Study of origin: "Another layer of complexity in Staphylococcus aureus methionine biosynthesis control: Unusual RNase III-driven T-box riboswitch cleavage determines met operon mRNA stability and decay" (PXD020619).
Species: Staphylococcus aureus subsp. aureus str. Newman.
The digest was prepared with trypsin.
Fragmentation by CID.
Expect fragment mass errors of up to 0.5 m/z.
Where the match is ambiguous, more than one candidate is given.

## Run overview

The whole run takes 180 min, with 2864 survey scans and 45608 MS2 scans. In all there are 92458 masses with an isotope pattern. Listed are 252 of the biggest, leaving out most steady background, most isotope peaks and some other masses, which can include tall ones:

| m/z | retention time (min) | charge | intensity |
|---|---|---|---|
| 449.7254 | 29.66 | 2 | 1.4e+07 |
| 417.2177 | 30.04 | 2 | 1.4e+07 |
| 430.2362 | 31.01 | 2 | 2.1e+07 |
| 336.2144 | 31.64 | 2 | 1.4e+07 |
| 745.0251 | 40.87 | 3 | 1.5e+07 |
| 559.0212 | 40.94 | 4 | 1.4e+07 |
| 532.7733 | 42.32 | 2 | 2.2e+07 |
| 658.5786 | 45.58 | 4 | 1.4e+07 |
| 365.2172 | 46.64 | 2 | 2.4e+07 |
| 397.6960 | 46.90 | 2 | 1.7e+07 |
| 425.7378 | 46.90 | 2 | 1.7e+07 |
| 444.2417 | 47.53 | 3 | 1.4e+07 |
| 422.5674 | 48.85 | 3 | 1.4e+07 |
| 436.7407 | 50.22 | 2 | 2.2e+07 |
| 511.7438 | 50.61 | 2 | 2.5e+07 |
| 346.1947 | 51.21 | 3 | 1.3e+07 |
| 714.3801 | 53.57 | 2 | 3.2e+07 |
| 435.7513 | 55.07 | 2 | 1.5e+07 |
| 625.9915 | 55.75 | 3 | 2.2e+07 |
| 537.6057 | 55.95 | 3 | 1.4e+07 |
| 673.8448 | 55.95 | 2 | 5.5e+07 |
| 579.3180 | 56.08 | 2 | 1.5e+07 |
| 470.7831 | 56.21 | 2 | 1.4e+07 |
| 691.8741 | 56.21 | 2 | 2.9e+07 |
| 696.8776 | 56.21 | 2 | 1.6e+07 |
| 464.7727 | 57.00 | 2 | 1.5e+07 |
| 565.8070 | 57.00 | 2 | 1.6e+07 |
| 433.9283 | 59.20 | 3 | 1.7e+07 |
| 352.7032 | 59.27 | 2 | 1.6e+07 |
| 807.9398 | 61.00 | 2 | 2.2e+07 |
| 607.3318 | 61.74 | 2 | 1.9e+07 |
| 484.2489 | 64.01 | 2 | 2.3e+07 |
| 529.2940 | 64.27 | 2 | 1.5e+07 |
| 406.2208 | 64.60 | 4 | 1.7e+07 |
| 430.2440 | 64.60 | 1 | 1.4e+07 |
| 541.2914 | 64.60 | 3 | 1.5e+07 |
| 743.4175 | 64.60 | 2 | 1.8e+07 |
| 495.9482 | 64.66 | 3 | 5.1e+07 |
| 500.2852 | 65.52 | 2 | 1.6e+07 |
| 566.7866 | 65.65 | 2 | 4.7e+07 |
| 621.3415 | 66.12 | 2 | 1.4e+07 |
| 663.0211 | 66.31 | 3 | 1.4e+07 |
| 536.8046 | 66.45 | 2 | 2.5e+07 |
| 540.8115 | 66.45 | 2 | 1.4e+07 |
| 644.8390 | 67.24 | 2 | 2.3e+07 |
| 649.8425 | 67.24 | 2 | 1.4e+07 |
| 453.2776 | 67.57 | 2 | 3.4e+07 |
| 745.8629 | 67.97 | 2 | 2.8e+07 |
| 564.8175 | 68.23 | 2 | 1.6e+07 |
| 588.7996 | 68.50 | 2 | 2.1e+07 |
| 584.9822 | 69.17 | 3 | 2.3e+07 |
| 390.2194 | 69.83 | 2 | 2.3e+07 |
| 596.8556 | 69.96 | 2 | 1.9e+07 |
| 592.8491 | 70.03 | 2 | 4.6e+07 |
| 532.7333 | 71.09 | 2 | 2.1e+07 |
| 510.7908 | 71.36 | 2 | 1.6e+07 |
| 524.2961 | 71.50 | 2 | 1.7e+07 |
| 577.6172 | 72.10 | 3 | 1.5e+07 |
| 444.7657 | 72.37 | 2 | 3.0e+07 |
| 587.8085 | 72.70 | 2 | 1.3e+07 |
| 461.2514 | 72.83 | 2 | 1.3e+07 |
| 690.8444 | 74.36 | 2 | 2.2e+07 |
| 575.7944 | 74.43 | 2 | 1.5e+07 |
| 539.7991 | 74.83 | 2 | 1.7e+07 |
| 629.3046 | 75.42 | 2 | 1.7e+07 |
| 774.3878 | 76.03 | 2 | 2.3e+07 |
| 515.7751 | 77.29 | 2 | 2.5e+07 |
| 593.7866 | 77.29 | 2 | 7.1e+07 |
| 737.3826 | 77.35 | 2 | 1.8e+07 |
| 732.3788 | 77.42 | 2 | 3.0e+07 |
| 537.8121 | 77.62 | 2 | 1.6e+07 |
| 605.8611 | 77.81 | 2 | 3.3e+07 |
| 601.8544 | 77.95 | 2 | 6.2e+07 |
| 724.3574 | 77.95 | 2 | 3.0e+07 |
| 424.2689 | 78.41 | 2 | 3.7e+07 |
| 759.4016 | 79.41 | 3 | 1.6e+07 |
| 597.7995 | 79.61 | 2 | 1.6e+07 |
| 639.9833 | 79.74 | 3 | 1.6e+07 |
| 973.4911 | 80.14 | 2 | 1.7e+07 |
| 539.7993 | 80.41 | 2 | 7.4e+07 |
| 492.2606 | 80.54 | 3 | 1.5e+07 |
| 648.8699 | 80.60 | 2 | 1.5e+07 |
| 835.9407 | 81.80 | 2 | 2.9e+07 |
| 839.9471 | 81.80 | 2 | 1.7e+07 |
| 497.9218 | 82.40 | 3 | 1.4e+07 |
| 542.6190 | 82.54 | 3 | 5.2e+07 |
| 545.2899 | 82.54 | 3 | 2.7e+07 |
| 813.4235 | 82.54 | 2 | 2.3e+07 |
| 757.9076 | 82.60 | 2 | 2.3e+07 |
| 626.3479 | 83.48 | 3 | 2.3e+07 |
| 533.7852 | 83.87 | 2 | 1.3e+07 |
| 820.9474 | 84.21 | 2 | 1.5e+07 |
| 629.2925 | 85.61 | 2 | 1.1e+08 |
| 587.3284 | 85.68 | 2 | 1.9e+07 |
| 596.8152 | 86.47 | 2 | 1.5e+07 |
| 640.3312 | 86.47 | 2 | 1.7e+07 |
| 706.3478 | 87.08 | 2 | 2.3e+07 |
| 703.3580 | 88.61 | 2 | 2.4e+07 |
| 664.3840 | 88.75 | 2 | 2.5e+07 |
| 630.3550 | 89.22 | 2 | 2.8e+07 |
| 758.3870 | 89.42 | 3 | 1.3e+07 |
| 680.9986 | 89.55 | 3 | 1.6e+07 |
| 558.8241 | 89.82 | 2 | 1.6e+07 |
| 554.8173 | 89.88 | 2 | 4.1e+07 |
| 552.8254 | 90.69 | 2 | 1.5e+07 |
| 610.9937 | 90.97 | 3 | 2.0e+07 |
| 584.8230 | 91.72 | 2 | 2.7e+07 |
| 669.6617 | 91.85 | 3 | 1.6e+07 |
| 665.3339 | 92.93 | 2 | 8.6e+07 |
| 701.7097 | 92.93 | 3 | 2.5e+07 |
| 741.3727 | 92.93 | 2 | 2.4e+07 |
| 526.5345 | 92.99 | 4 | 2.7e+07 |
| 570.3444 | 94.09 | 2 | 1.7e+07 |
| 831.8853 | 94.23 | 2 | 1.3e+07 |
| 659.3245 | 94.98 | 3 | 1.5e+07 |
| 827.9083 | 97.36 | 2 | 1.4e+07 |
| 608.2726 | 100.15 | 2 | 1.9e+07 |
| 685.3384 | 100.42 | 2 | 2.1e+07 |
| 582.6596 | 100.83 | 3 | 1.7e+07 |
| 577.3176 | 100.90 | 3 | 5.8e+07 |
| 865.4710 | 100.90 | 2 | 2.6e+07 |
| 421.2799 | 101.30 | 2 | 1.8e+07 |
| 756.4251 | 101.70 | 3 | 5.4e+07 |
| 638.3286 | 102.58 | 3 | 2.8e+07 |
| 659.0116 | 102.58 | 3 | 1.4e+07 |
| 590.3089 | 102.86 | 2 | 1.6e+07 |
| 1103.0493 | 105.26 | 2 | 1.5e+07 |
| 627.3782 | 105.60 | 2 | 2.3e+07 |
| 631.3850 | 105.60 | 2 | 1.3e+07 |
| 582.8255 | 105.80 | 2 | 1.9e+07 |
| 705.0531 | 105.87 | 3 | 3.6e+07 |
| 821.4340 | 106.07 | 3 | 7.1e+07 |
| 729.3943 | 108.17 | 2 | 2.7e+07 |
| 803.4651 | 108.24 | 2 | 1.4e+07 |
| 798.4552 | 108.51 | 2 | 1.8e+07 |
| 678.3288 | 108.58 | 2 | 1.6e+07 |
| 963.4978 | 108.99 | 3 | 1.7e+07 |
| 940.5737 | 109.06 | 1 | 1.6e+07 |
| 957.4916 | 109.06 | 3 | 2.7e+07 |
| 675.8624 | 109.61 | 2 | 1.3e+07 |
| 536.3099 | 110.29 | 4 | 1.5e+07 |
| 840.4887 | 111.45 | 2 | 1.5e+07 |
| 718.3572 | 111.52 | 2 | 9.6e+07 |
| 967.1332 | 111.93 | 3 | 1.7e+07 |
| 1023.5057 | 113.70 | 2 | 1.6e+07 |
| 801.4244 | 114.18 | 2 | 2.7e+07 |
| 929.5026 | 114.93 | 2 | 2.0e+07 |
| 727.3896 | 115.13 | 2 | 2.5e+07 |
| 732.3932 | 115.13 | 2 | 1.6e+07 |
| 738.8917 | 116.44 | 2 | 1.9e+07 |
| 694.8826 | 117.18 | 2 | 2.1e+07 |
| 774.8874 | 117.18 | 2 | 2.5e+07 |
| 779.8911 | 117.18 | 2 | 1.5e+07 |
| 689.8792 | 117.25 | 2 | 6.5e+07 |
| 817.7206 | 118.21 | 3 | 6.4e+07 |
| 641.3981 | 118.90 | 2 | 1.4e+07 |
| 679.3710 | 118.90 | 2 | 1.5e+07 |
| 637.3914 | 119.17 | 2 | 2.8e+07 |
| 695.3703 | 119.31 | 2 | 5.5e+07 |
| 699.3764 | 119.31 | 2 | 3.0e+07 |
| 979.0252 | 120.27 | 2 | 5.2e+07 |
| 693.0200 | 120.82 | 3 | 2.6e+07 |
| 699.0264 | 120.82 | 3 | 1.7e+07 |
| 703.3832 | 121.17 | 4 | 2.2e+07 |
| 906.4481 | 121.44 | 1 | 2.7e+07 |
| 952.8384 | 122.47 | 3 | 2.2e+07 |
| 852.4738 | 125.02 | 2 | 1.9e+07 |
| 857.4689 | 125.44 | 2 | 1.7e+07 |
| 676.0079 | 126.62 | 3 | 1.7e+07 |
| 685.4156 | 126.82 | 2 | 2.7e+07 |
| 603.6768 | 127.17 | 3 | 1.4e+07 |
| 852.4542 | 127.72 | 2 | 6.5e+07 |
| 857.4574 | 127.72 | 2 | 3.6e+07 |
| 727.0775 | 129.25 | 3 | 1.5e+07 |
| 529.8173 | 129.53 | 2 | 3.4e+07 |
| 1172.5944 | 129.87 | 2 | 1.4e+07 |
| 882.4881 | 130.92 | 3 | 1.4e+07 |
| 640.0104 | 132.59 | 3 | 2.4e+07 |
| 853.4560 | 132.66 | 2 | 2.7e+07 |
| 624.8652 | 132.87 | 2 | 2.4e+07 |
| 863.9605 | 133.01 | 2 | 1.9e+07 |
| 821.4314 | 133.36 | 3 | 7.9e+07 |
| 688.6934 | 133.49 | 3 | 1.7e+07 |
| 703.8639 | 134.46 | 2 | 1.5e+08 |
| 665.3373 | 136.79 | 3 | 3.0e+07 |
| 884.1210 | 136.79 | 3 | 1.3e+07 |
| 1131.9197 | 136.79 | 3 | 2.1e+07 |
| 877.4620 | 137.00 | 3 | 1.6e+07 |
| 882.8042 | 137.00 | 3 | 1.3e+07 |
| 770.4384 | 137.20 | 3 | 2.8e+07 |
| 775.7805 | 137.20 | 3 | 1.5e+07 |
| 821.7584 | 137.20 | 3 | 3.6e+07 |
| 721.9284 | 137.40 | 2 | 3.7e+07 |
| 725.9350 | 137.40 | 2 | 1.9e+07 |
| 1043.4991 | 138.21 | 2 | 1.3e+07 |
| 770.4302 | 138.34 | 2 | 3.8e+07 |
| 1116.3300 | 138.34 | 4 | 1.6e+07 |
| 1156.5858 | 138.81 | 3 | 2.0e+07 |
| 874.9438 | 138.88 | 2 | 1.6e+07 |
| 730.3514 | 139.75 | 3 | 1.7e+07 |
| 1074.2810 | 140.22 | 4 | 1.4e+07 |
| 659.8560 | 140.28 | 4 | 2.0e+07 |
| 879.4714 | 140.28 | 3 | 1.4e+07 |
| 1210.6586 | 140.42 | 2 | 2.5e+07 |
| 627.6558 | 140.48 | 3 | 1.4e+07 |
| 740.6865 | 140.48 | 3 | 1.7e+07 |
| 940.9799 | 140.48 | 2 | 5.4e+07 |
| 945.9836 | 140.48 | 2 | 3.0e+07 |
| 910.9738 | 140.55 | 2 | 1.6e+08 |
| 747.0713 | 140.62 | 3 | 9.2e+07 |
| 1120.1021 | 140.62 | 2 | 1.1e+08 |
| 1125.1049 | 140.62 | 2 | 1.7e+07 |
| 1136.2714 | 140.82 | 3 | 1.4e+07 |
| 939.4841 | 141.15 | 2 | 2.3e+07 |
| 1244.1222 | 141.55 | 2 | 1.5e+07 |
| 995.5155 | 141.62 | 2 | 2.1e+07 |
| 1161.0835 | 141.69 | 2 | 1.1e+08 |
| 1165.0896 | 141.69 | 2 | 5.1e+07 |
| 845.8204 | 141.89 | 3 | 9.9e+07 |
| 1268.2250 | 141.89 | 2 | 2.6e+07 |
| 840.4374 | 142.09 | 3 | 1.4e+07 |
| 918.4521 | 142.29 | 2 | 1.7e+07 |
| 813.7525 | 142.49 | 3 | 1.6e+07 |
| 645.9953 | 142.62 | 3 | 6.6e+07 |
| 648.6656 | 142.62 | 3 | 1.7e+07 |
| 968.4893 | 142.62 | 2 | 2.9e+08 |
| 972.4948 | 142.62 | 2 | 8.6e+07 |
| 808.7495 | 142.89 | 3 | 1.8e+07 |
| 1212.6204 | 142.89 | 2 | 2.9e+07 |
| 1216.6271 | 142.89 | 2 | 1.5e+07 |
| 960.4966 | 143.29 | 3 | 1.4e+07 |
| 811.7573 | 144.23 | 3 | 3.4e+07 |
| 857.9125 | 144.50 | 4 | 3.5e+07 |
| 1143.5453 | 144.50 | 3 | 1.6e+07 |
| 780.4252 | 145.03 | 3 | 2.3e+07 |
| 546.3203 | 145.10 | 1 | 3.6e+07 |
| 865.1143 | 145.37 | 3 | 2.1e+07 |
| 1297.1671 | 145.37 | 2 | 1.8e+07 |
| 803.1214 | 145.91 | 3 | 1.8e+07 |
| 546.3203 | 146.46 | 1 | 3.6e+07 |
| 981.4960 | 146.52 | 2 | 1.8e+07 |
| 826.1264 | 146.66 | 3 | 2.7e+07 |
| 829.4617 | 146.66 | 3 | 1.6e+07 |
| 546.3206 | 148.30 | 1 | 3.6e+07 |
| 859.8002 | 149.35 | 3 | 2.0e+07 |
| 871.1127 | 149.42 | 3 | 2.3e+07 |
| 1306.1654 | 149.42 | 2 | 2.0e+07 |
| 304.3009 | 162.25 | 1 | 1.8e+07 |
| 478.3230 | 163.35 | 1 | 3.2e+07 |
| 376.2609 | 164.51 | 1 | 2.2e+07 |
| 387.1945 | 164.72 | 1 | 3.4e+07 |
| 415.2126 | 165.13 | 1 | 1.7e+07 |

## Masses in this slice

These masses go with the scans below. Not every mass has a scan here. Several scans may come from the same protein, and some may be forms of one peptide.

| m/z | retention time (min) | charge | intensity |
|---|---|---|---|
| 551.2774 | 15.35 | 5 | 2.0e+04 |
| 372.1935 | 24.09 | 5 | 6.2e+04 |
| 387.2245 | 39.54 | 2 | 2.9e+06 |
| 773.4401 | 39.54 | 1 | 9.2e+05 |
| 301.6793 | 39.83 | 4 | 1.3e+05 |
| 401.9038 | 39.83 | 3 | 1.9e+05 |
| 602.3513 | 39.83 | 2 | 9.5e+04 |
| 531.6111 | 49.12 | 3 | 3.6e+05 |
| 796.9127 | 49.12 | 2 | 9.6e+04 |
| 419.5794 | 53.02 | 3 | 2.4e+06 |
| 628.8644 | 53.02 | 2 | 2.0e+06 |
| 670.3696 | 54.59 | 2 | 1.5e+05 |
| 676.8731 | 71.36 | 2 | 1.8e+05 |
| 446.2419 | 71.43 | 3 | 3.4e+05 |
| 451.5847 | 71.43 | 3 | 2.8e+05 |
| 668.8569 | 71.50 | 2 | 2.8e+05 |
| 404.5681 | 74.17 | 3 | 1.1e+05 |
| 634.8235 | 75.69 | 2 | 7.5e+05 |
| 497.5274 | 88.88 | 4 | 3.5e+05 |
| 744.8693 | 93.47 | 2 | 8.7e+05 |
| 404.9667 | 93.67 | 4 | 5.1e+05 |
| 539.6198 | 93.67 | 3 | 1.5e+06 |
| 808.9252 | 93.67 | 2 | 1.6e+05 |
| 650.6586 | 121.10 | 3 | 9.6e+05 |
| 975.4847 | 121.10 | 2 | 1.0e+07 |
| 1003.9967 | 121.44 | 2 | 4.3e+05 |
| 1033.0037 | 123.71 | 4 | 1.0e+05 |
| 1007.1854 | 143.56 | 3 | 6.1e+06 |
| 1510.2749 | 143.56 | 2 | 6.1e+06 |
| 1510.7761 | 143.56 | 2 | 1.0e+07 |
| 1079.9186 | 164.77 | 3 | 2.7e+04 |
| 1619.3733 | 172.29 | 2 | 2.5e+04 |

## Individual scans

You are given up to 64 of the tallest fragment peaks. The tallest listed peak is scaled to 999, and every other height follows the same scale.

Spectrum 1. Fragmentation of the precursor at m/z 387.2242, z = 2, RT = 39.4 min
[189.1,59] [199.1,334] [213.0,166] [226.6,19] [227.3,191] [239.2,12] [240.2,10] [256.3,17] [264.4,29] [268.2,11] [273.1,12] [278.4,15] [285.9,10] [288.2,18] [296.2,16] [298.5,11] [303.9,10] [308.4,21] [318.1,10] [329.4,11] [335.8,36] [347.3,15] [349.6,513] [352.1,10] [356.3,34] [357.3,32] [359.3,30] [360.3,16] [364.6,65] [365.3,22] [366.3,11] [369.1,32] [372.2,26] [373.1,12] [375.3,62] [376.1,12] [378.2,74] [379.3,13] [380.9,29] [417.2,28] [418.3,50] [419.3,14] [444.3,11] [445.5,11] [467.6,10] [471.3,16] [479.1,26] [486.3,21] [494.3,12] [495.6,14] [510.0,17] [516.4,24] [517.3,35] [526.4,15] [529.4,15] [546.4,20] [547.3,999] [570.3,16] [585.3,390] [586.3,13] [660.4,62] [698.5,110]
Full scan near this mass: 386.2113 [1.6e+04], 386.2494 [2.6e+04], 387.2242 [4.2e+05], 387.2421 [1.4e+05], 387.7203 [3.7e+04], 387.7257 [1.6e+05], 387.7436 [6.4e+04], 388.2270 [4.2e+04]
ID: KVEEVLG, probability 95%
Protein: Large ribosomal subunit protein uL4 (rplD, A6QJ91)
Assignments:
y(2): 189.1
b(6)^2: 349.6
b(3): 357.3
precursor-18^2: 378.2
y(4): 417.2
b(4): 486.3
y(5): 546.4
b(5): 585.3
b(5) 13C: 586.3
b(6): 698.5

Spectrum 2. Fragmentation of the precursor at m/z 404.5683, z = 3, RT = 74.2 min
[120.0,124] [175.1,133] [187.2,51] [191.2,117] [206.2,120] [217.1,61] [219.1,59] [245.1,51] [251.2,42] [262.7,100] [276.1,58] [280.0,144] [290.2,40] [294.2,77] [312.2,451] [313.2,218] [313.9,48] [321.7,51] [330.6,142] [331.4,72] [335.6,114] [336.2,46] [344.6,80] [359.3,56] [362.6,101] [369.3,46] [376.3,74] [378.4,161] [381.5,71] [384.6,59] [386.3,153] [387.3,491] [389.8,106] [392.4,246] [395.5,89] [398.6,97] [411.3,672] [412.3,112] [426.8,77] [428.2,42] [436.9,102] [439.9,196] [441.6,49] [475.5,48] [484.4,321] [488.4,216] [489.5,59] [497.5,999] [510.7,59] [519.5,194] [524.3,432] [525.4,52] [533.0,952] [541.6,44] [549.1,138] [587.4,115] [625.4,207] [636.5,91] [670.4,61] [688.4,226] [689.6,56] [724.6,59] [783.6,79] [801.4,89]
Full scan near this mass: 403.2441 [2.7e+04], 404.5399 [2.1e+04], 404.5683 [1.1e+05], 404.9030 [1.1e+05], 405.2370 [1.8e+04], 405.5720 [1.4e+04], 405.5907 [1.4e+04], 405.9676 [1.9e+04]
ID: unidentified

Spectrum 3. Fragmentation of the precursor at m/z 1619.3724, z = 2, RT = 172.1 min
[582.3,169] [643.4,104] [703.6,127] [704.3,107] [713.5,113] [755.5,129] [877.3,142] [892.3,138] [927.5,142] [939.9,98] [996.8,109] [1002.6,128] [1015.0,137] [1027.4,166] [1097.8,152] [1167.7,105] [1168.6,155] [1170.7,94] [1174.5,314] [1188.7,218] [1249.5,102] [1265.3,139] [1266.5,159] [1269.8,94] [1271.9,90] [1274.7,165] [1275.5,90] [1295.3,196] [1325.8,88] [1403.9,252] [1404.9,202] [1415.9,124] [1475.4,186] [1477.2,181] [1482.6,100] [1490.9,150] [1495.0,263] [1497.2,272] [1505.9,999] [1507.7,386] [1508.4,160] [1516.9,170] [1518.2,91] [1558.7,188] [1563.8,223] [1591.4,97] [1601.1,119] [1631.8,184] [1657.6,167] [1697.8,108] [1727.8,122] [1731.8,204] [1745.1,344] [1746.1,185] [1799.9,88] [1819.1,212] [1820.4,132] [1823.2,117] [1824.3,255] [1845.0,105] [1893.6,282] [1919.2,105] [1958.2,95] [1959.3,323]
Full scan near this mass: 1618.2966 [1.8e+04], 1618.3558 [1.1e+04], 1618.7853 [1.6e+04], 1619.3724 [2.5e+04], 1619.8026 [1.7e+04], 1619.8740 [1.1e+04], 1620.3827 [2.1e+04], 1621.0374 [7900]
ID: NIPGVQ[Deamidated]VTTAQGLNVLDITNADSLVITEAAAK, probability 30%; or NIPGVQVTTAQGLNVLDITNADSLVITEAAAK with an M+1 precursor, probability 20%; or NIPGVQVTTAQ[Deamidated]GLNVLDITNADSLVITEAAAK, probability 15%
Protein: Large ribosomal subunit protein uL4 (rplD, A6QJ91), if the peptide is right
Assignments for the leading candidate:
a(6): 582.3
y(7): 703.6
y(10): 1002.6
b(12): 1167.7
y(12)-18: 1170.7
y(12): 1188.7
y(25)^2: 1265.3
y(14): 1403.9
y(14) 13C: 1404.9
y(30)^2: 1505.9
y(15): 1516.9
y(16): 1631.8
y(17): 1745.1
y(17) 13C: 1746.1
b(19)-17: 1919.2
y(19): 1958.2

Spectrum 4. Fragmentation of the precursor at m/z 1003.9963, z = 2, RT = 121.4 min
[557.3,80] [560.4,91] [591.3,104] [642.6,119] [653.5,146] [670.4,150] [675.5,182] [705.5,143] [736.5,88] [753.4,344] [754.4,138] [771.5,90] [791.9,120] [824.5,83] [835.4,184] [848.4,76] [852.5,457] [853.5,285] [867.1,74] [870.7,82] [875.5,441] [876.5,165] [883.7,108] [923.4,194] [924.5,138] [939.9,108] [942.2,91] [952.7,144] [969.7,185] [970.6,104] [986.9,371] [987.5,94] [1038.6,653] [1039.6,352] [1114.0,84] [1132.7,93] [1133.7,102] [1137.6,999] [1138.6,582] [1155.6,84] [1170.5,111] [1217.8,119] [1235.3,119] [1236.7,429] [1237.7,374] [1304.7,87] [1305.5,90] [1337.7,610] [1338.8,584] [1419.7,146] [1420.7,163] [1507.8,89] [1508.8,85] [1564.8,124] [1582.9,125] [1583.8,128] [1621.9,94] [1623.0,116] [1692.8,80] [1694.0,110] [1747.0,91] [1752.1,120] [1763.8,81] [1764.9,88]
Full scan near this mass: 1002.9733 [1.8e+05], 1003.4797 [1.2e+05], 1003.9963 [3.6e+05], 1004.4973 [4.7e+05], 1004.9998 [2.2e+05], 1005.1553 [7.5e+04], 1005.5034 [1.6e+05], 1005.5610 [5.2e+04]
ID: [Carbamidomethyl]-AQENGLTVVDAFNFEAPK, probability 45%
Protein: Large ribosomal subunit protein uL4 (rplD, A6QJ91), if the peptide is right
Assignments:
b(5): 557.3
y(5): 591.3
b(6)-17: 653.5
b(6): 670.4
y(6): 705.5
b(7)-18: 753.4
b(7): 771.5
y(7)-17: 835.4
y(7): 852.5
y(16)-18^2: 867.1
y(8): 923.4
y(8) 13C: 924.5
b(9): 969.7
b(9) 13C: 970.6
y(9): 1038.6
y(9) 13C: 1039.6
y(10): 1137.6
y(10) 13C: 1138.6
b(11): 1155.6
y(11): 1236.7
y(11) 13C: 1237.7
y(12): 1337.7
y(12) 13C: 1338.8
y(14): 1507.8
y(14) 13C: 1508.8
y(15): 1621.9
y(15) 13C: 1623.0
b(15): 1692.8
b(16): 1763.8
b(16) 13C: 1764.9

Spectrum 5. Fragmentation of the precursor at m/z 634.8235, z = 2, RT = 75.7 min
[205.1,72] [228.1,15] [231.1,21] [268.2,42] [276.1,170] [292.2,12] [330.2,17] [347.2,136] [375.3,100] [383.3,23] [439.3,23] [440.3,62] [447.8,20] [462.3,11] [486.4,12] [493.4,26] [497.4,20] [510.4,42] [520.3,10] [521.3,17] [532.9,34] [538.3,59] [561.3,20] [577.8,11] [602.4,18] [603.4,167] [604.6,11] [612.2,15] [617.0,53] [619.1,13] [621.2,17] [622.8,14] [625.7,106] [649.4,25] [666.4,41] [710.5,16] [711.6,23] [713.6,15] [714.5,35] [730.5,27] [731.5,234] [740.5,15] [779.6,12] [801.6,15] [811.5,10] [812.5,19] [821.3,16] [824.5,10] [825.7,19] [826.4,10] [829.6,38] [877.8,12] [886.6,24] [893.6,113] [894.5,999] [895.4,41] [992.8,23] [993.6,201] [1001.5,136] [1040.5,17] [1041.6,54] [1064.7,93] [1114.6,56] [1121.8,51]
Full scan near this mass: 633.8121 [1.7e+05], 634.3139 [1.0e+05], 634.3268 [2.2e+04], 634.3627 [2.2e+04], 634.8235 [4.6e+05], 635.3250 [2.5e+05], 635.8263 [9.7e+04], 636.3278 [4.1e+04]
ID: FGAVYQYGDIK[Label:13C(6)15N(2)], probability 99%
Protein: Thioredoxin reductase (trxB, P66010)
Assignments:
b(2): 205.1
y(2): 268.2
b(3): 276.1
a(4): 347.2
b(4): 375.3
y(3): 383.3
y(4): 440.3
y(7)^2: 447.8
a(5): 510.4
y(9)^2: 532.9
b(5): 538.3
y(5): 603.4
y(5) 13C: 604.6
precursor-18^2: 625.7
b(6)-17: 649.4
b(6): 666.4
y(6)-17: 714.5
y(6): 731.5
b(7): 829.6
b(8): 886.6
y(7): 894.5
y(7) 13C: 895.4
y(8): 993.6
b(9): 1001.5
y(9): 1064.7
b(10): 1114.6
y(10): 1121.8

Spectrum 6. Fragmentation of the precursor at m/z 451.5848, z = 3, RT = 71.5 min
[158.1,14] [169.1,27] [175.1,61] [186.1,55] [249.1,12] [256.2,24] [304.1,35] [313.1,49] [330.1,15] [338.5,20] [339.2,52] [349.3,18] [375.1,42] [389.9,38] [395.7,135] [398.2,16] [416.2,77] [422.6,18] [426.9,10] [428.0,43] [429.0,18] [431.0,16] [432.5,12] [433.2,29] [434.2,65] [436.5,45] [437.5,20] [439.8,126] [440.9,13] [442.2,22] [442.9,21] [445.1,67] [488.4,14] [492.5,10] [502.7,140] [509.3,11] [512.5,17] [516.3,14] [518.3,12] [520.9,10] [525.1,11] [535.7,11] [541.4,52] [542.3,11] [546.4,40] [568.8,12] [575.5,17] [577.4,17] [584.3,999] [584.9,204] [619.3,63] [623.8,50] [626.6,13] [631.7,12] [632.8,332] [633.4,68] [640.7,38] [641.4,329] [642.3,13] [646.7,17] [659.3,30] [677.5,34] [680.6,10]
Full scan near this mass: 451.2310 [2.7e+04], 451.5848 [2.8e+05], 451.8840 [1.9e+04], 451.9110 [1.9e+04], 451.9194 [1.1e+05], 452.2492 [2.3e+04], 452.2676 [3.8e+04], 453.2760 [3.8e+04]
ID: ANYDVLK[Label:13C(6)15N(2)]LDGTK[Label:13C(6)15N(2)], probability 99%
Protein: Large ribosomal subunit protein uL4 (rplD, A6QJ91)
Assignments:
b(2)-17: 169.1
b(2): 186.1
y(2): 256.2
y(3): 313.1
y(7)^2: 395.7
y(9)^2: 502.7
y(5): 541.4
y(5) 13C: 542.3
y(10)^2: 584.3
y(11)-18^2 or y(11)-17^2: 632.8
y(11)^2: 641.4
y(6): 677.5

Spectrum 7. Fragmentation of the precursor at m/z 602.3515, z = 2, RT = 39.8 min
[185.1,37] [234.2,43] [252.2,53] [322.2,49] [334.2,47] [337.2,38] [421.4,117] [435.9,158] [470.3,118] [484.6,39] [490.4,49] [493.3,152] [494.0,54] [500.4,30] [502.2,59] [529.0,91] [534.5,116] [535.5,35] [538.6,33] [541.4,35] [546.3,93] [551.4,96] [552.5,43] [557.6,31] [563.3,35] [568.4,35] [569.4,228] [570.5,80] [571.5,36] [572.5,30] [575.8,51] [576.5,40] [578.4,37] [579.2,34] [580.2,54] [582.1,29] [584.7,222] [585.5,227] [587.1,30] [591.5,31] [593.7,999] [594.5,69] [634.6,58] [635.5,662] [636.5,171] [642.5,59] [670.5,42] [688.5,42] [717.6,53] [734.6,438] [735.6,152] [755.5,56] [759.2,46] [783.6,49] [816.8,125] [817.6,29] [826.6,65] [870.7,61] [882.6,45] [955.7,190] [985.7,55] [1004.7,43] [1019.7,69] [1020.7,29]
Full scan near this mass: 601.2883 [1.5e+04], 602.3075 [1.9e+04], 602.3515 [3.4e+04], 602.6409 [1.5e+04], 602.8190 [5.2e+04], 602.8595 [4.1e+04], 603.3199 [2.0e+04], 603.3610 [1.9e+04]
ID: FADK[Label:13C(6)15N(2)]VTIVHR[Label:13C(6)15N(4)], probability 99%
Protein: Thioredoxin reductase (trxB, P66010)
Assignments:
y(1): 185.1
b(3): 334.2
y(3): 421.4
y(7)^2: 435.9
b(4): 470.3
y(8)^2: 493.3
y(9)^2: 529.0
y(4): 534.5
y(4) 13C: 535.5
a(5): 541.4
b(5)-18: 551.4
b(5): 569.4
b(5) 13C: 570.5
precursor-18^2: 593.7
y(5): 635.5
y(5) 13C: 636.5
a(6): 642.5
b(6): 670.5
y(6)-17: 717.6
y(6): 734.6
y(6) 13C: 735.6
b(7): 783.6
y(7): 870.7
b(8): 882.6
y(8): 985.7
b(9): 1019.7
b(9) 13C: 1020.7

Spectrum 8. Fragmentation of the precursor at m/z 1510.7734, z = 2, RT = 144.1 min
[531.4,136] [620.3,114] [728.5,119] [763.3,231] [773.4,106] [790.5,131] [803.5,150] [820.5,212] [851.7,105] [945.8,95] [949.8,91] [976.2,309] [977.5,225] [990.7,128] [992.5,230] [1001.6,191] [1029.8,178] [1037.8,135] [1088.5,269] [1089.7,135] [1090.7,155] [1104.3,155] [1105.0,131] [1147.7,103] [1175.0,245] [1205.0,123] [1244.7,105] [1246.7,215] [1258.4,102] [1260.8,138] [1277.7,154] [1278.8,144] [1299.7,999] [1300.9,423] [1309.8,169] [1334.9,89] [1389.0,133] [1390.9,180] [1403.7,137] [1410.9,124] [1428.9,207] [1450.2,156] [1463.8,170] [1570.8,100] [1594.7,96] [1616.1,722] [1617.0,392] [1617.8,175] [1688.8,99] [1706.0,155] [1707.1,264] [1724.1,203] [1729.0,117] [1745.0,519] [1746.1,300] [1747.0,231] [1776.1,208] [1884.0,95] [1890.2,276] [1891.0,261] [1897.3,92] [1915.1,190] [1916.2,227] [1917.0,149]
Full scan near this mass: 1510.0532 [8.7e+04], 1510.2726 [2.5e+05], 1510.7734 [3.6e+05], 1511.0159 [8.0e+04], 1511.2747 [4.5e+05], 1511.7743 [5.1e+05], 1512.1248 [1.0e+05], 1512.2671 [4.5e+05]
ID: no peptide assigned

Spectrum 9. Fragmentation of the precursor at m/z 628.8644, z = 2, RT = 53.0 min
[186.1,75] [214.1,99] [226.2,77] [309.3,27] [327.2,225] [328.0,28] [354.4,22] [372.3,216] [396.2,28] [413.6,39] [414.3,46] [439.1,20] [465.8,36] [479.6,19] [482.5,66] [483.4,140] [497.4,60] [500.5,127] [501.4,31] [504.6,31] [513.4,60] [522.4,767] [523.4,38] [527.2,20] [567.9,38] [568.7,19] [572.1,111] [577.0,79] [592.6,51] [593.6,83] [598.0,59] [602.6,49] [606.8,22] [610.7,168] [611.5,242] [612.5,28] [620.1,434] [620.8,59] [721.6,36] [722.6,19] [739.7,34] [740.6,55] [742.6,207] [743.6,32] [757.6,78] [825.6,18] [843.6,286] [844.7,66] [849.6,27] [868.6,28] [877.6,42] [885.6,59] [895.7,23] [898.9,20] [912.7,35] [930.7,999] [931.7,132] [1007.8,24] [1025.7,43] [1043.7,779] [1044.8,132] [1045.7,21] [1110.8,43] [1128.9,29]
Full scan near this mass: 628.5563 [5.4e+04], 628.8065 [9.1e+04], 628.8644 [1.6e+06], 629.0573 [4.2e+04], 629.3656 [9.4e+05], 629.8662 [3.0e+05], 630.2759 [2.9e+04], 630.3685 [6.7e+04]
ID: NVLSTLEQPKK, probability 99%
Protein: Large ribosomal subunit protein uL4 (rplD, A6QJ91)
Assignments:
b(2): 214.1
b(3)-18: 309.3
b(3): 327.2
y(3)-18: 354.4
y(3): 372.3
b(4)-18: 396.2
b(4): 414.3
y(8)^2: 465.8
y(4)-18: 482.5
y(4)-17: 483.4
b(5)-18: 497.4
y(4): 500.5
y(4) 13C: 501.4
y(9)^2: 522.4
y(10)^2: 572.1
b(6)-17 or y(5)-18: 611.5
precursor-18^2: 620.1
b(7)-17: 740.6
y(6): 742.6
y(6) 13C: 743.6
b(7): 757.6
y(7)-18: 825.6
y(7): 843.6
y(7) 13C: 844.7
b(8)-17: 868.6
b(8): 885.6
y(8)-18: 912.7
y(8): 930.7
y(8) 13C: 931.7
y(9)-18: 1025.7
y(9): 1043.7
y(9) 13C: 1044.8
b(10): 1110.8

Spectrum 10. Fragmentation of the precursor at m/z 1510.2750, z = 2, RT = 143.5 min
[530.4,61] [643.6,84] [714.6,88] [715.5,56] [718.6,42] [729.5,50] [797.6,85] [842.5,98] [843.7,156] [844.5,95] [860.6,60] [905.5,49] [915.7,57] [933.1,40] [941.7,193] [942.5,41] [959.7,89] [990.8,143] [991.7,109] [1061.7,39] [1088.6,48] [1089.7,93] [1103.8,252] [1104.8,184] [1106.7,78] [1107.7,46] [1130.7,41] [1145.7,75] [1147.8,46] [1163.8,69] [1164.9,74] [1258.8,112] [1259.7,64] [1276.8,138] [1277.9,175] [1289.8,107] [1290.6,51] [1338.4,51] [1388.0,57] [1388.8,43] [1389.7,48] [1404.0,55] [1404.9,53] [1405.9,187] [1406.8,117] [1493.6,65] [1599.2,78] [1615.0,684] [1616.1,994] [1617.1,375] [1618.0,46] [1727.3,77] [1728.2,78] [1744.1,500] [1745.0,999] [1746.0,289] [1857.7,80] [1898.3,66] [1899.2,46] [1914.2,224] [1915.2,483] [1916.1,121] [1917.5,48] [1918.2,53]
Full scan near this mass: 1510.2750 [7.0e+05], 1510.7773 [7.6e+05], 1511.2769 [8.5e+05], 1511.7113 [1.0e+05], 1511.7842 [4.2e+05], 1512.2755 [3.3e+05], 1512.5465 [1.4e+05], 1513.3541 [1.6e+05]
ID: SGSIELSDAVFGIEPNNSVLFEAINLQR, probability 99%
Protein: Large ribosomal subunit protein uL4 (rplD, A6QJ91)
Assignments:
y(4): 530.4
y(5): 643.6
y(6): 714.6
b(9)-18: 842.5
y(7): 843.7
y(7) 13C: 844.5
b(9): 860.6
b(10)-18: 941.7
b(10)-18 13C: 942.5
b(10): 959.7
y(8): 990.8
y(8) 13C: 991.7
b(11)-18: 1088.6
y(9): 1103.8
y(9) 13C: 1104.8
b(11): 1106.7
b(11) 13C: 1107.7
b(12)-18: 1145.7
b(12): 1163.8
y(21)-18^2: 1164.9
b(13)-18: 1258.8
b(13): 1276.8
y(11): 1289.8
y(24)^2: 1338.4
b(14)-18: 1388.0
b(14)-18 13C: 1388.8
y(12): 1404.0
y(12) 13C: 1404.9
b(14): 1405.9
b(14) 13C: 1406.8
y(14): 1615.0
y(15): 1744.1
y(17): 1914.2

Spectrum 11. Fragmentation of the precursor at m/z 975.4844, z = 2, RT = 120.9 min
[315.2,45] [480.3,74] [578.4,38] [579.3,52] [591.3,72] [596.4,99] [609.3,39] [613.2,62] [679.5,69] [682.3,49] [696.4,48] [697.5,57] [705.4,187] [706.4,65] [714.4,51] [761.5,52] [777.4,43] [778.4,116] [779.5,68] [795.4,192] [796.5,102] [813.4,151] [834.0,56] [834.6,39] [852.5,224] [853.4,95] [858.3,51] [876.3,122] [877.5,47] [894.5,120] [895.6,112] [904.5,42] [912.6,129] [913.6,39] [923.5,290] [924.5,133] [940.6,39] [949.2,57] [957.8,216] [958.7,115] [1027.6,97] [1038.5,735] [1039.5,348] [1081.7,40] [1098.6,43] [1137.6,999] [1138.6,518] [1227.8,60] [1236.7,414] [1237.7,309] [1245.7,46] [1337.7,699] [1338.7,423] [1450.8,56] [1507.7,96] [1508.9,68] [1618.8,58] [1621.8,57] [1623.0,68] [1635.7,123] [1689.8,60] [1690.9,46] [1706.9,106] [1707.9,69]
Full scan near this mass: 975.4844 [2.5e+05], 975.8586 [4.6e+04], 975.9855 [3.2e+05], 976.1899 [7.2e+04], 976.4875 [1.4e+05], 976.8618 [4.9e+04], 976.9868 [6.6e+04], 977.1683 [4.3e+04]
ID: AQENGLTVVDAFNFEAPK, probability 99%
Protein: Large ribosomal subunit protein uL4 (rplD, A6QJ91)
Assignments:
y(3): 315.2
y(5): 591.3
b(6)-17: 596.4
b(7)-18: 696.4
b(7)-17: 697.5
y(6): 705.4
y(6) 13C: 706.4
b(7): 714.4
b(8)-18: 795.4
b(8): 813.4
y(7)-18: 834.6
y(7): 852.5
y(7) 13C: 853.4
y(16)^2: 876.3
b(9)-18: 894.5
b(9): 912.6
b(9) 13C: 913.6
y(8): 923.5
y(8) 13C: 924.5
b(10): 1027.6
y(9): 1038.5
y(9) 13C: 1039.5
b(11): 1098.6
y(10): 1137.6
y(10) 13C: 1138.6
y(11): 1236.7
y(11) 13C: 1237.7
b(12): 1245.7
y(12): 1337.7
y(12) 13C: 1338.7
y(13): 1450.8
y(14): 1507.7
y(14) 13C: 1508.9
b(15)-17: 1618.8
y(15): 1621.8
y(15) 13C: 1623.0
b(15): 1635.7
b(16)-17: 1689.8
b(16)-17 13C: 1690.9
b(16): 1706.9
b(16) 13C: 1707.9

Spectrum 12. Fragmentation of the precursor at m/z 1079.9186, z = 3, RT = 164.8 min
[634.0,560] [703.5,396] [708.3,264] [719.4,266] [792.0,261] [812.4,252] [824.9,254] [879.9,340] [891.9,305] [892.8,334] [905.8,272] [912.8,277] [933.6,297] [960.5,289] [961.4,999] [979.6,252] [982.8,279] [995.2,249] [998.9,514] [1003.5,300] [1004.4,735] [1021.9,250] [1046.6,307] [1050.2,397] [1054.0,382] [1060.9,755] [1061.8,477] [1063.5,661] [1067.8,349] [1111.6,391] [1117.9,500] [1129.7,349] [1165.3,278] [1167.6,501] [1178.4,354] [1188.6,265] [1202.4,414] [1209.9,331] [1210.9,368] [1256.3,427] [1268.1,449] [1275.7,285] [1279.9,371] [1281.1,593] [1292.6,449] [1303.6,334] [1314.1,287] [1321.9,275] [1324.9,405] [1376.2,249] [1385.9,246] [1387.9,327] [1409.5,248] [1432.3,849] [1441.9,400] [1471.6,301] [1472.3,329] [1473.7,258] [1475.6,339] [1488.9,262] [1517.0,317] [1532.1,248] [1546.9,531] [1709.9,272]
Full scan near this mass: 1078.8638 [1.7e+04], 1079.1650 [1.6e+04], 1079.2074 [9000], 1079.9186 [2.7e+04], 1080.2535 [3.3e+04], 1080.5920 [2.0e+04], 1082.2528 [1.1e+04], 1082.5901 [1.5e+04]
ID: NIPGVQVTTAQGLNVLDITNADSLVITEAAAK with an M+1 precursor, probability 55%
Protein: Large ribosomal subunit protein uL4 (rplD, A6QJ91), if the peptide is right
Assignments:
y(7): 703.5
y(19)^2: 979.6
b(21)^2: 1060.9
y(11): 1117.9
y(12): 1188.6
b(25)^2: 1268.1
b(13): 1279.9
y(14)-18: 1385.9
y(15): 1517.0

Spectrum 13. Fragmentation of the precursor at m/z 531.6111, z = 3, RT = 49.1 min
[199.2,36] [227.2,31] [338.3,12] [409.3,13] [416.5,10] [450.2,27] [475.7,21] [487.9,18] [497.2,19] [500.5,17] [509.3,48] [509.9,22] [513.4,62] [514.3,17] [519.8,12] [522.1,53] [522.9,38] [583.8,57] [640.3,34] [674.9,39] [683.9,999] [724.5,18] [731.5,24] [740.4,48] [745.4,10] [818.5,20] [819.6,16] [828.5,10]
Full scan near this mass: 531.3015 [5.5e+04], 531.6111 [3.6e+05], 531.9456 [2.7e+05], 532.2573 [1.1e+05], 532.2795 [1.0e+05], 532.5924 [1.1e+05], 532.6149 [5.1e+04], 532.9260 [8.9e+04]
ID: IISISETPNHNTMK[Label:13C(6)15N(2)], probability 90%
Protein: Uncharacterized protein (NWMN_1341, A0A0H3KCR3)
Assignments:
a(2): 199.2
b(2): 227.2
y(8)^2: 475.7
y(10)^2: 583.8
y(11)^2: 640.3
y(12)-18^2: 674.9
y(12)^2: 683.9
y(13)-18^2: 731.5
y(13)^2: 740.4

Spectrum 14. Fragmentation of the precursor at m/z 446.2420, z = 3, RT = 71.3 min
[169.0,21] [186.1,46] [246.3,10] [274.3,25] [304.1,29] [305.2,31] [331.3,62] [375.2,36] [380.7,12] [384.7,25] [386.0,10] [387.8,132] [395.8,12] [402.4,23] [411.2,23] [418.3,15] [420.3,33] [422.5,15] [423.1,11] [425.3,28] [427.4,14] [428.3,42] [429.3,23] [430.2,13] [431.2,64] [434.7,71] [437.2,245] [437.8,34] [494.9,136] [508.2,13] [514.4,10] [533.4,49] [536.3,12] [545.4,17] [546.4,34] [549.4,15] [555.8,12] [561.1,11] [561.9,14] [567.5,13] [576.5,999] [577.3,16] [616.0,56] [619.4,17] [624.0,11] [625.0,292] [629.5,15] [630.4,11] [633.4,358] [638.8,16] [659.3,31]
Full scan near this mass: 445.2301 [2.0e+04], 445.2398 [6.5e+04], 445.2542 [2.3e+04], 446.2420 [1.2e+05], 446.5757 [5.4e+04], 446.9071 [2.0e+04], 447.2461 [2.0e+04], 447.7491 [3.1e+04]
Relative to scan 6, this peptide measures about 16.03 Da lighter. Recurring here: scan 6's b(2). Shifted by that mass, divided by the ion's charge: scan 6's y(7)^2 to 387.8, y(9)^2 to 494.9, y(10)^2 to 576.5, y(11)^2 to 633.4.
ID: ANYDVLKLDGTK, probability 99%
Protein: Large ribosomal subunit protein uL4 (rplD, A6QJ91)
Assignments:
b(2): 186.1
y(3): 305.2
y(7)^2: 387.8
y(4): 420.3
y(8)^2: 437.2
y(9)^2: 494.9
y(5): 533.4
y(10)^2: 576.5
y(11)^2: 633.4

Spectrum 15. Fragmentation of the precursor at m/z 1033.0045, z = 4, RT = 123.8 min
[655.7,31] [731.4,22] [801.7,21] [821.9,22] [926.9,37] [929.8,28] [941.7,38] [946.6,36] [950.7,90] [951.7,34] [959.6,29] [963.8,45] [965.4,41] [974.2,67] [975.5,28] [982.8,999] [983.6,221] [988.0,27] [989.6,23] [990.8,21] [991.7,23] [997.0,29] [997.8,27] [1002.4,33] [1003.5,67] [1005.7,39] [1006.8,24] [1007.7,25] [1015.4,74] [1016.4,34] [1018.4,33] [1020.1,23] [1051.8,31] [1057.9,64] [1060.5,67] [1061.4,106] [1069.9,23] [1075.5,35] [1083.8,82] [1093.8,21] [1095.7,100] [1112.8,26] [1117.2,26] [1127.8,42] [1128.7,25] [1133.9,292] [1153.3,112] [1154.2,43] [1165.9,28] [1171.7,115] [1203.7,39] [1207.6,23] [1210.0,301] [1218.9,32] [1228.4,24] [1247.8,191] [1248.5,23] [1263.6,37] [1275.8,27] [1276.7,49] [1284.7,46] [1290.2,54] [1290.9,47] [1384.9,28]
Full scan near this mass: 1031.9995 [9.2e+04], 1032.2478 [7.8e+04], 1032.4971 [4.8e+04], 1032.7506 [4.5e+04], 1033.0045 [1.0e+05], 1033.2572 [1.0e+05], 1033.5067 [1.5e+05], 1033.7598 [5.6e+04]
ID: FNQLDIDLYDDKVNMGQGVPFQNDSSELLINM[Oxidation]PSKK, probability 90%
Protein: Uncharacterized protein (NWMN_1663, A0A0H3K928)
Assignments:
b(6): 731.4
y(8): 946.6
b(8): 959.6
y(17)^2: 982.8
b(19)^2: 1083.8
y(29)^3: 1095.7
y(30)^3: 1133.9
y(21)^2: 1153.3
y(10)-17 or y(31)^3: 1171.7
y(33)^3: 1247.8

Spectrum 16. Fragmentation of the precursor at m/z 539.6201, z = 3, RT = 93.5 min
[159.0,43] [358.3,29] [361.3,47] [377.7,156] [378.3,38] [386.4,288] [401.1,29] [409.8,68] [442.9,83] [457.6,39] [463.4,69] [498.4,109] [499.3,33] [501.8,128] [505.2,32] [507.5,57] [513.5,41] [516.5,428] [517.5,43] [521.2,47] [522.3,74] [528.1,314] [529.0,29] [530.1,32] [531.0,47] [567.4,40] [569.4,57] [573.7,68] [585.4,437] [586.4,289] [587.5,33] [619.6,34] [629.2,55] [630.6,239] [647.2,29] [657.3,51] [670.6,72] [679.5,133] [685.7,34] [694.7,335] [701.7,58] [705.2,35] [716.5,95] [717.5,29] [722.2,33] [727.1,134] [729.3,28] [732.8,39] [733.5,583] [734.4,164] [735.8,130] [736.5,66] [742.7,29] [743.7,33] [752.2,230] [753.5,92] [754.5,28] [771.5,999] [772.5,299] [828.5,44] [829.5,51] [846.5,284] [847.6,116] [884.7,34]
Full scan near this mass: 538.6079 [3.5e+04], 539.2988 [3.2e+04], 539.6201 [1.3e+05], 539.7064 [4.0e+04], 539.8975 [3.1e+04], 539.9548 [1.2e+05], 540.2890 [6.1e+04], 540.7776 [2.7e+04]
ID: NDKIDFIWSHTLK, probability 99%
Protein: Thioredoxin reductase (trxB, P66010)
Assignments:
y(3): 361.3
y(6)^2: 386.4
y(7)^2: 442.9
y(4): 498.4
y(4) 13C: 499.3
y(12)^3: 501.8
y(8)^2: 516.5
y(5)-18: 567.4
y(5): 585.4
y(10)^2: 630.6
b(11)^2: 679.5
y(11)^2: 694.7
b(12)-18^2: 727.1
b(6): 733.5
b(6) 13C: 734.4
b(12)^2: 735.8
y(12)^2: 752.2
y(6)-18: 753.5
y(6): 771.5
y(6) 13C: 772.5
b(7)-18: 828.5
b(7): 846.5
b(7) 13C: 847.6
y(7): 884.7

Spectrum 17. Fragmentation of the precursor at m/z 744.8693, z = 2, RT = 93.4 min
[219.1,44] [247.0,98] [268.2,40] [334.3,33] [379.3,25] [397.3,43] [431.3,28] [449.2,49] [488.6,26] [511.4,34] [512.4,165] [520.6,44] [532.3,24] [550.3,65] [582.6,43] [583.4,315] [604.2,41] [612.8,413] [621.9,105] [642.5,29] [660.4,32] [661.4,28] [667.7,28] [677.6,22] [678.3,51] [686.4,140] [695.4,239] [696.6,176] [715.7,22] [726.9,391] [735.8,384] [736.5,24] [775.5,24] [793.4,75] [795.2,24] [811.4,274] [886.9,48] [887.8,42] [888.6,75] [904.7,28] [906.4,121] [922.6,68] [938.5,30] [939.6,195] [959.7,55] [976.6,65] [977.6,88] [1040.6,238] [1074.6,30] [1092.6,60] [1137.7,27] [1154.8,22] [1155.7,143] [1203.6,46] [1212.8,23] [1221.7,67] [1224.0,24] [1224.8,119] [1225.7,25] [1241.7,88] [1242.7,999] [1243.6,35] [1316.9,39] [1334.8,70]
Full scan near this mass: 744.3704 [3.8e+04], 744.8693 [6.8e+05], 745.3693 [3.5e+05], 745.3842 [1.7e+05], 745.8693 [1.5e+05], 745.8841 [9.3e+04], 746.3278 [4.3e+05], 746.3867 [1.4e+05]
ID: VFSDTQDIADELK[Label:13C(6)15N(2)], probability 99%
Protein: Cell division protein SepF (sepF, A6QG89)
Assignments:
a(2): 219.1
b(2): 247.0
y(2): 268.2
b(3): 334.3
y(3)-18: 379.3
y(3): 397.3
b(4)-18: 431.3
b(4): 449.2
y(4): 512.4
b(5)-18: 532.3
b(5): 550.3
y(5): 583.4
y(11)-18^2: 612.8
y(11)^2: 621.9
b(6)-18: 660.4
b(6): 678.3
y(12)-18^2: 686.4
y(12)^2: 695.4
precursor-18^2: 735.8
b(7)-18: 775.5
y(7): 811.4
b(8)-18: 888.6
b(8): 906.4
y(8)-17: 922.6
y(8): 939.6
b(9): 977.6
y(9): 1040.6
b(10)-18: 1074.6
b(10): 1092.6
y(10)-18: 1137.7
y(10): 1155.7
b(11)-18: 1203.6
b(11): 1221.7
y(11)-18: 1224.8
y(11): 1242.7
y(11) 13C: 1243.6
b(12): 1334.8

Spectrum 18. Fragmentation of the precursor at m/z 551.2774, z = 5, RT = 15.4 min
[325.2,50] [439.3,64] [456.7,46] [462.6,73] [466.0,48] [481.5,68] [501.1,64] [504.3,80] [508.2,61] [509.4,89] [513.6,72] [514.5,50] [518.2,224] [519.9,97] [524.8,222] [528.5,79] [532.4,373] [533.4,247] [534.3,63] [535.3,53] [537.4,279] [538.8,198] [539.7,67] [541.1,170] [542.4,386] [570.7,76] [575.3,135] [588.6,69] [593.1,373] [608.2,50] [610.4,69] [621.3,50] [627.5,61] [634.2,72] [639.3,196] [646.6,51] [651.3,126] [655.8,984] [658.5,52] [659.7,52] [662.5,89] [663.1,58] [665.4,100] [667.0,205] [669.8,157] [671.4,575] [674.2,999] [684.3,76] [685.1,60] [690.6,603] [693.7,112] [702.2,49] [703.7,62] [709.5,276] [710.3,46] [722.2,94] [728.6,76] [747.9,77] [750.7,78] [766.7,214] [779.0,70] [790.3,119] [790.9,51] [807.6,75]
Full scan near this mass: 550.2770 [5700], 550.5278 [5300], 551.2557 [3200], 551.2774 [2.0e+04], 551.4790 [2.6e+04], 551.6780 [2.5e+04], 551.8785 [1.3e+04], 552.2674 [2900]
ID: not identified

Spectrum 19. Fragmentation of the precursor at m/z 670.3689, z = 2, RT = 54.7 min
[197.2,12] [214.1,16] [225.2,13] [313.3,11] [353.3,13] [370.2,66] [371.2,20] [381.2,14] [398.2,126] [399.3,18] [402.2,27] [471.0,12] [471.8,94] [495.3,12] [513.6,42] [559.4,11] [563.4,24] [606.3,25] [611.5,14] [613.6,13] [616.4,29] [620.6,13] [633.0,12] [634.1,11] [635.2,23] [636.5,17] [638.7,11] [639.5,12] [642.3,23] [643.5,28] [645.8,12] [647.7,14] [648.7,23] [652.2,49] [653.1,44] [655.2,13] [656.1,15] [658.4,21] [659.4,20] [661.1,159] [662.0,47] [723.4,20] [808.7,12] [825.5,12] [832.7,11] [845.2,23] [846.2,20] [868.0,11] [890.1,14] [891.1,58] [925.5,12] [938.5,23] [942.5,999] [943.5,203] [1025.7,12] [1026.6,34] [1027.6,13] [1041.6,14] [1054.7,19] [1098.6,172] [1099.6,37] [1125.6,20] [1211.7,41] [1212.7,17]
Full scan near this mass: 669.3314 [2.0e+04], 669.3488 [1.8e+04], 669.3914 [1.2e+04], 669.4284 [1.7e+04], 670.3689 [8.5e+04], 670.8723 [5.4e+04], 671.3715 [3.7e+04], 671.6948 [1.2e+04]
ID: KIGVPGEQELGGR, probability 50%; or KLGVPGEQELGGR, probability 50%
The I/L forms fit the peaks equally well.
Protein: Thioredoxin reductase (trxB, P66010)
Assignments for the leading candidate:
a(4): 370.2
b(4): 398.2
b(4) 13C: 399.3
y(4): 402.2
y(9)^2: 471.8
y(12)^2: 606.3
y(6)-17: 642.3
precursor-18^2: 661.1
b(9): 938.5
y(9): 942.5
y(9) 13C: 943.5
y(11): 1098.6
y(11) 13C: 1099.6
y(12): 1211.7
y(12) 13C: 1212.7

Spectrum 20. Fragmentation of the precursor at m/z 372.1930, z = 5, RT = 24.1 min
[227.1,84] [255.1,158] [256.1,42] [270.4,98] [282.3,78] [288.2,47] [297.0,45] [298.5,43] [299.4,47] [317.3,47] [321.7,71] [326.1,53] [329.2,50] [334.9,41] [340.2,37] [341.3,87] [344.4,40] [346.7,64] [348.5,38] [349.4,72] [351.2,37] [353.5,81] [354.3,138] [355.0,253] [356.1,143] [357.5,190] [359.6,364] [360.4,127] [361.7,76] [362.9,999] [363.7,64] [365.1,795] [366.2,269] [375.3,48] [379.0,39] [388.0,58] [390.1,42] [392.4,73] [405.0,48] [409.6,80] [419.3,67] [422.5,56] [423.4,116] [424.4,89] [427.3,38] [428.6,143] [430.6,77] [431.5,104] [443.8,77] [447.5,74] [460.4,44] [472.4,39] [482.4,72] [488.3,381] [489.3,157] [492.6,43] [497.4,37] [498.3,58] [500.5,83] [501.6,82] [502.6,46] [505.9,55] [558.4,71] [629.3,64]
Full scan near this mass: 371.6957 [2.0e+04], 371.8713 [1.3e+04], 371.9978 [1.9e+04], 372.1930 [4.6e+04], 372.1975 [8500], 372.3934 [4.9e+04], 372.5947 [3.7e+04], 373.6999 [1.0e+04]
ID: no confident match

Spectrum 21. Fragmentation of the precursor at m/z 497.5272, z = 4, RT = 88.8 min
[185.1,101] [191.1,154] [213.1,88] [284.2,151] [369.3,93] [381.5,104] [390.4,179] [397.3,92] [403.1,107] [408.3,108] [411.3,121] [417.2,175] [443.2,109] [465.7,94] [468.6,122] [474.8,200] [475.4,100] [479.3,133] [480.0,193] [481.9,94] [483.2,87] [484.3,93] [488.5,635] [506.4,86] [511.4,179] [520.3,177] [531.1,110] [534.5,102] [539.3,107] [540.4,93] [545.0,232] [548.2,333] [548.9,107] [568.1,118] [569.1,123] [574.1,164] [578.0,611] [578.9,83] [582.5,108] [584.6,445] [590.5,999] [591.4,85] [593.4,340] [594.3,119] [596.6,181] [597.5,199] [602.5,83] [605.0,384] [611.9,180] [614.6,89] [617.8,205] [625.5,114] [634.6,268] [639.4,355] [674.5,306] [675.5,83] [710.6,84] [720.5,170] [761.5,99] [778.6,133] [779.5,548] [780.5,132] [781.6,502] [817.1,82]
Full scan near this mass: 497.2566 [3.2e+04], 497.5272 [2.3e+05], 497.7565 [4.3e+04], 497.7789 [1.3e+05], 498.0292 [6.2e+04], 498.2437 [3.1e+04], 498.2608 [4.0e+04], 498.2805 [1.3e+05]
ID: AFK[Label:13C(6)15N(2)]NDK[Label:13C(6)15N(2)]IDFIWSHTLK[Label:13C(6)15N(2)], probability 99%
Protein: Thioredoxin reductase (trxB, P66010)
Assignments:
a(2): 191.1
y(3): 369.3
b(8)^2: 474.8
y(4): 506.4
b(9)^2: 548.2
y(9)^2: 578.0
b(5): 584.6
y(14)^3: 590.5
y(5): 593.4
y(5) 13C: 594.3
b(10)^2: 605.0
y(10)^2: 634.6
y(15)^3: 639.4
b(6): 720.5
y(6)-18: 761.5
y(6): 779.5
y(6) 13C: 780.5
y(13)^2: 817.1

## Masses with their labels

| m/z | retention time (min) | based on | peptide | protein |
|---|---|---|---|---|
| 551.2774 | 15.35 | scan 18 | unknown | - |
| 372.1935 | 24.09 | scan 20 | unknown | - |
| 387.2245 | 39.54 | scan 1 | KVEEVLG | rplD |
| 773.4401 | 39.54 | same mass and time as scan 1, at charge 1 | KVEEVLG | rplD |
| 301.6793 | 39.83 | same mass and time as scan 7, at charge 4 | FADK[Label:13C(6)15N(2)]VTIVHR[Label:13C(6)15N(4)] | trxB |
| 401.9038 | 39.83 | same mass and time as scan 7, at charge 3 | FADK[Label:13C(6)15N(2)]VTIVHR[Label:13C(6)15N(4)] | trxB |
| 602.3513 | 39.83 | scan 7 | FADK[Label:13C(6)15N(2)]VTIVHR[Label:13C(6)15N(4)] | trxB |
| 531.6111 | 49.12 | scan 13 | IISISETPNHNTMK[Label:13C(6)15N(2)] | Uncharacterized protein (A0A0H3KCR3) |
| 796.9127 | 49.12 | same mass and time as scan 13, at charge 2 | IISISETPNHNTMK[Label:13C(6)15N(2)] | Uncharacterized protein (A0A0H3KCR3) |
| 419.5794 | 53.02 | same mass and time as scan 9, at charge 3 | NVLSTLEQPKK | rplD |
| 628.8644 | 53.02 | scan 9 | NVLSTLEQPKK | rplD |
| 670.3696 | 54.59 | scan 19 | KIGVPGEQELGGR (I or L uncertain) | trxB |
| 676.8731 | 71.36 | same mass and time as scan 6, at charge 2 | ANYDVLK[Label:13C(6)15N(2)]LDGTK[Label:13C(6)15N(2)] | rplD |
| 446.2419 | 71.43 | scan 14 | ANYDVLKLDGTK | rplD |
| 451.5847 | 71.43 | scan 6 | ANYDVLK[Label:13C(6)15N(2)]LDGTK[Label:13C(6)15N(2)] | rplD |
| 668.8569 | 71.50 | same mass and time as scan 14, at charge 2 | ANYDVLKLDGTK | rplD |
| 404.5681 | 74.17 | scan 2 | unknown | - |
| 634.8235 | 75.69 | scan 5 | FGAVYQYGDIK[Label:13C(6)15N(2)] | trxB |
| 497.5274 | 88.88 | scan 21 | AFK[Label:13C(6)15N(2)]NDK[Label:13C(6)15N(2)]IDFIWSHTLK[Label:13C(6)15N(2)] | trxB |
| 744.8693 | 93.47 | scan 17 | VFSDTQDIADELK[Label:13C(6)15N(2)] | sepF |
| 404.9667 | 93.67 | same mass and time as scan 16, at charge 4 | NDKIDFIWSHTLK | trxB |
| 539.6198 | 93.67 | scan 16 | NDKIDFIWSHTLK | trxB |
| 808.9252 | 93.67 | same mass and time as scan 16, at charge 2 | NDKIDFIWSHTLK | trxB |
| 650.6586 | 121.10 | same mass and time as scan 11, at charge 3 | AQENGLTVVDAFNFEAPK | rplD |
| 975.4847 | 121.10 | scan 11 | AQENGLTVVDAFNFEAPK | rplD |
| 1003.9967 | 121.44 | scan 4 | [Carbamidomethyl]-AQENGLTVVDAFNFEAPK (only a guess) | rplD, if the peptide is right |
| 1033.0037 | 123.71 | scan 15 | FNQLDIDLYDDKVNMGQGVPFQNDSSELLINM[Oxidation]PSKK | Uncharacterized protein (A0A0H3K928) |
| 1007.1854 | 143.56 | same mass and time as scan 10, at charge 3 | SGSIELSDAVFGIEPNNSVLFEAINLQR | rplD |
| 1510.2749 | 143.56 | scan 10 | SGSIELSDAVFGIEPNNSVLFEAINLQR | rplD |
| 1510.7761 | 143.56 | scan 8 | unknown | - |
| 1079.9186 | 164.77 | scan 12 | NIPGVQVTTAQGLNVLDITNADSLVITEAAAK with an M+1 precursor (uncertain) | rplD, if the peptide is right |
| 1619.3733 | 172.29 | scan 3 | NIPGVQ[Deamidated]VTTAQGLNVLDITNADSLVITEAAAK (only a guess) | rplD, if the peptide is right |

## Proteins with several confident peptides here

- Scans 1, 6, 9, 10, 11 and 14: 5 peptides of Large ribosomal subunit protein uL4 (rplD, A6QJ91). These scans cover residues 2-41, 118-135, 141-151 and 201-207 of its 207 residues. Scans 3, 4 and 12 may belong here too.
- Scans 5, 7, 16, 19 and 21: 5 peptides of Thioredoxin reductase (trxB, P66010). These scans cover residues 74-84, 117-129, 166-175 and 189-204 of its 311 residues.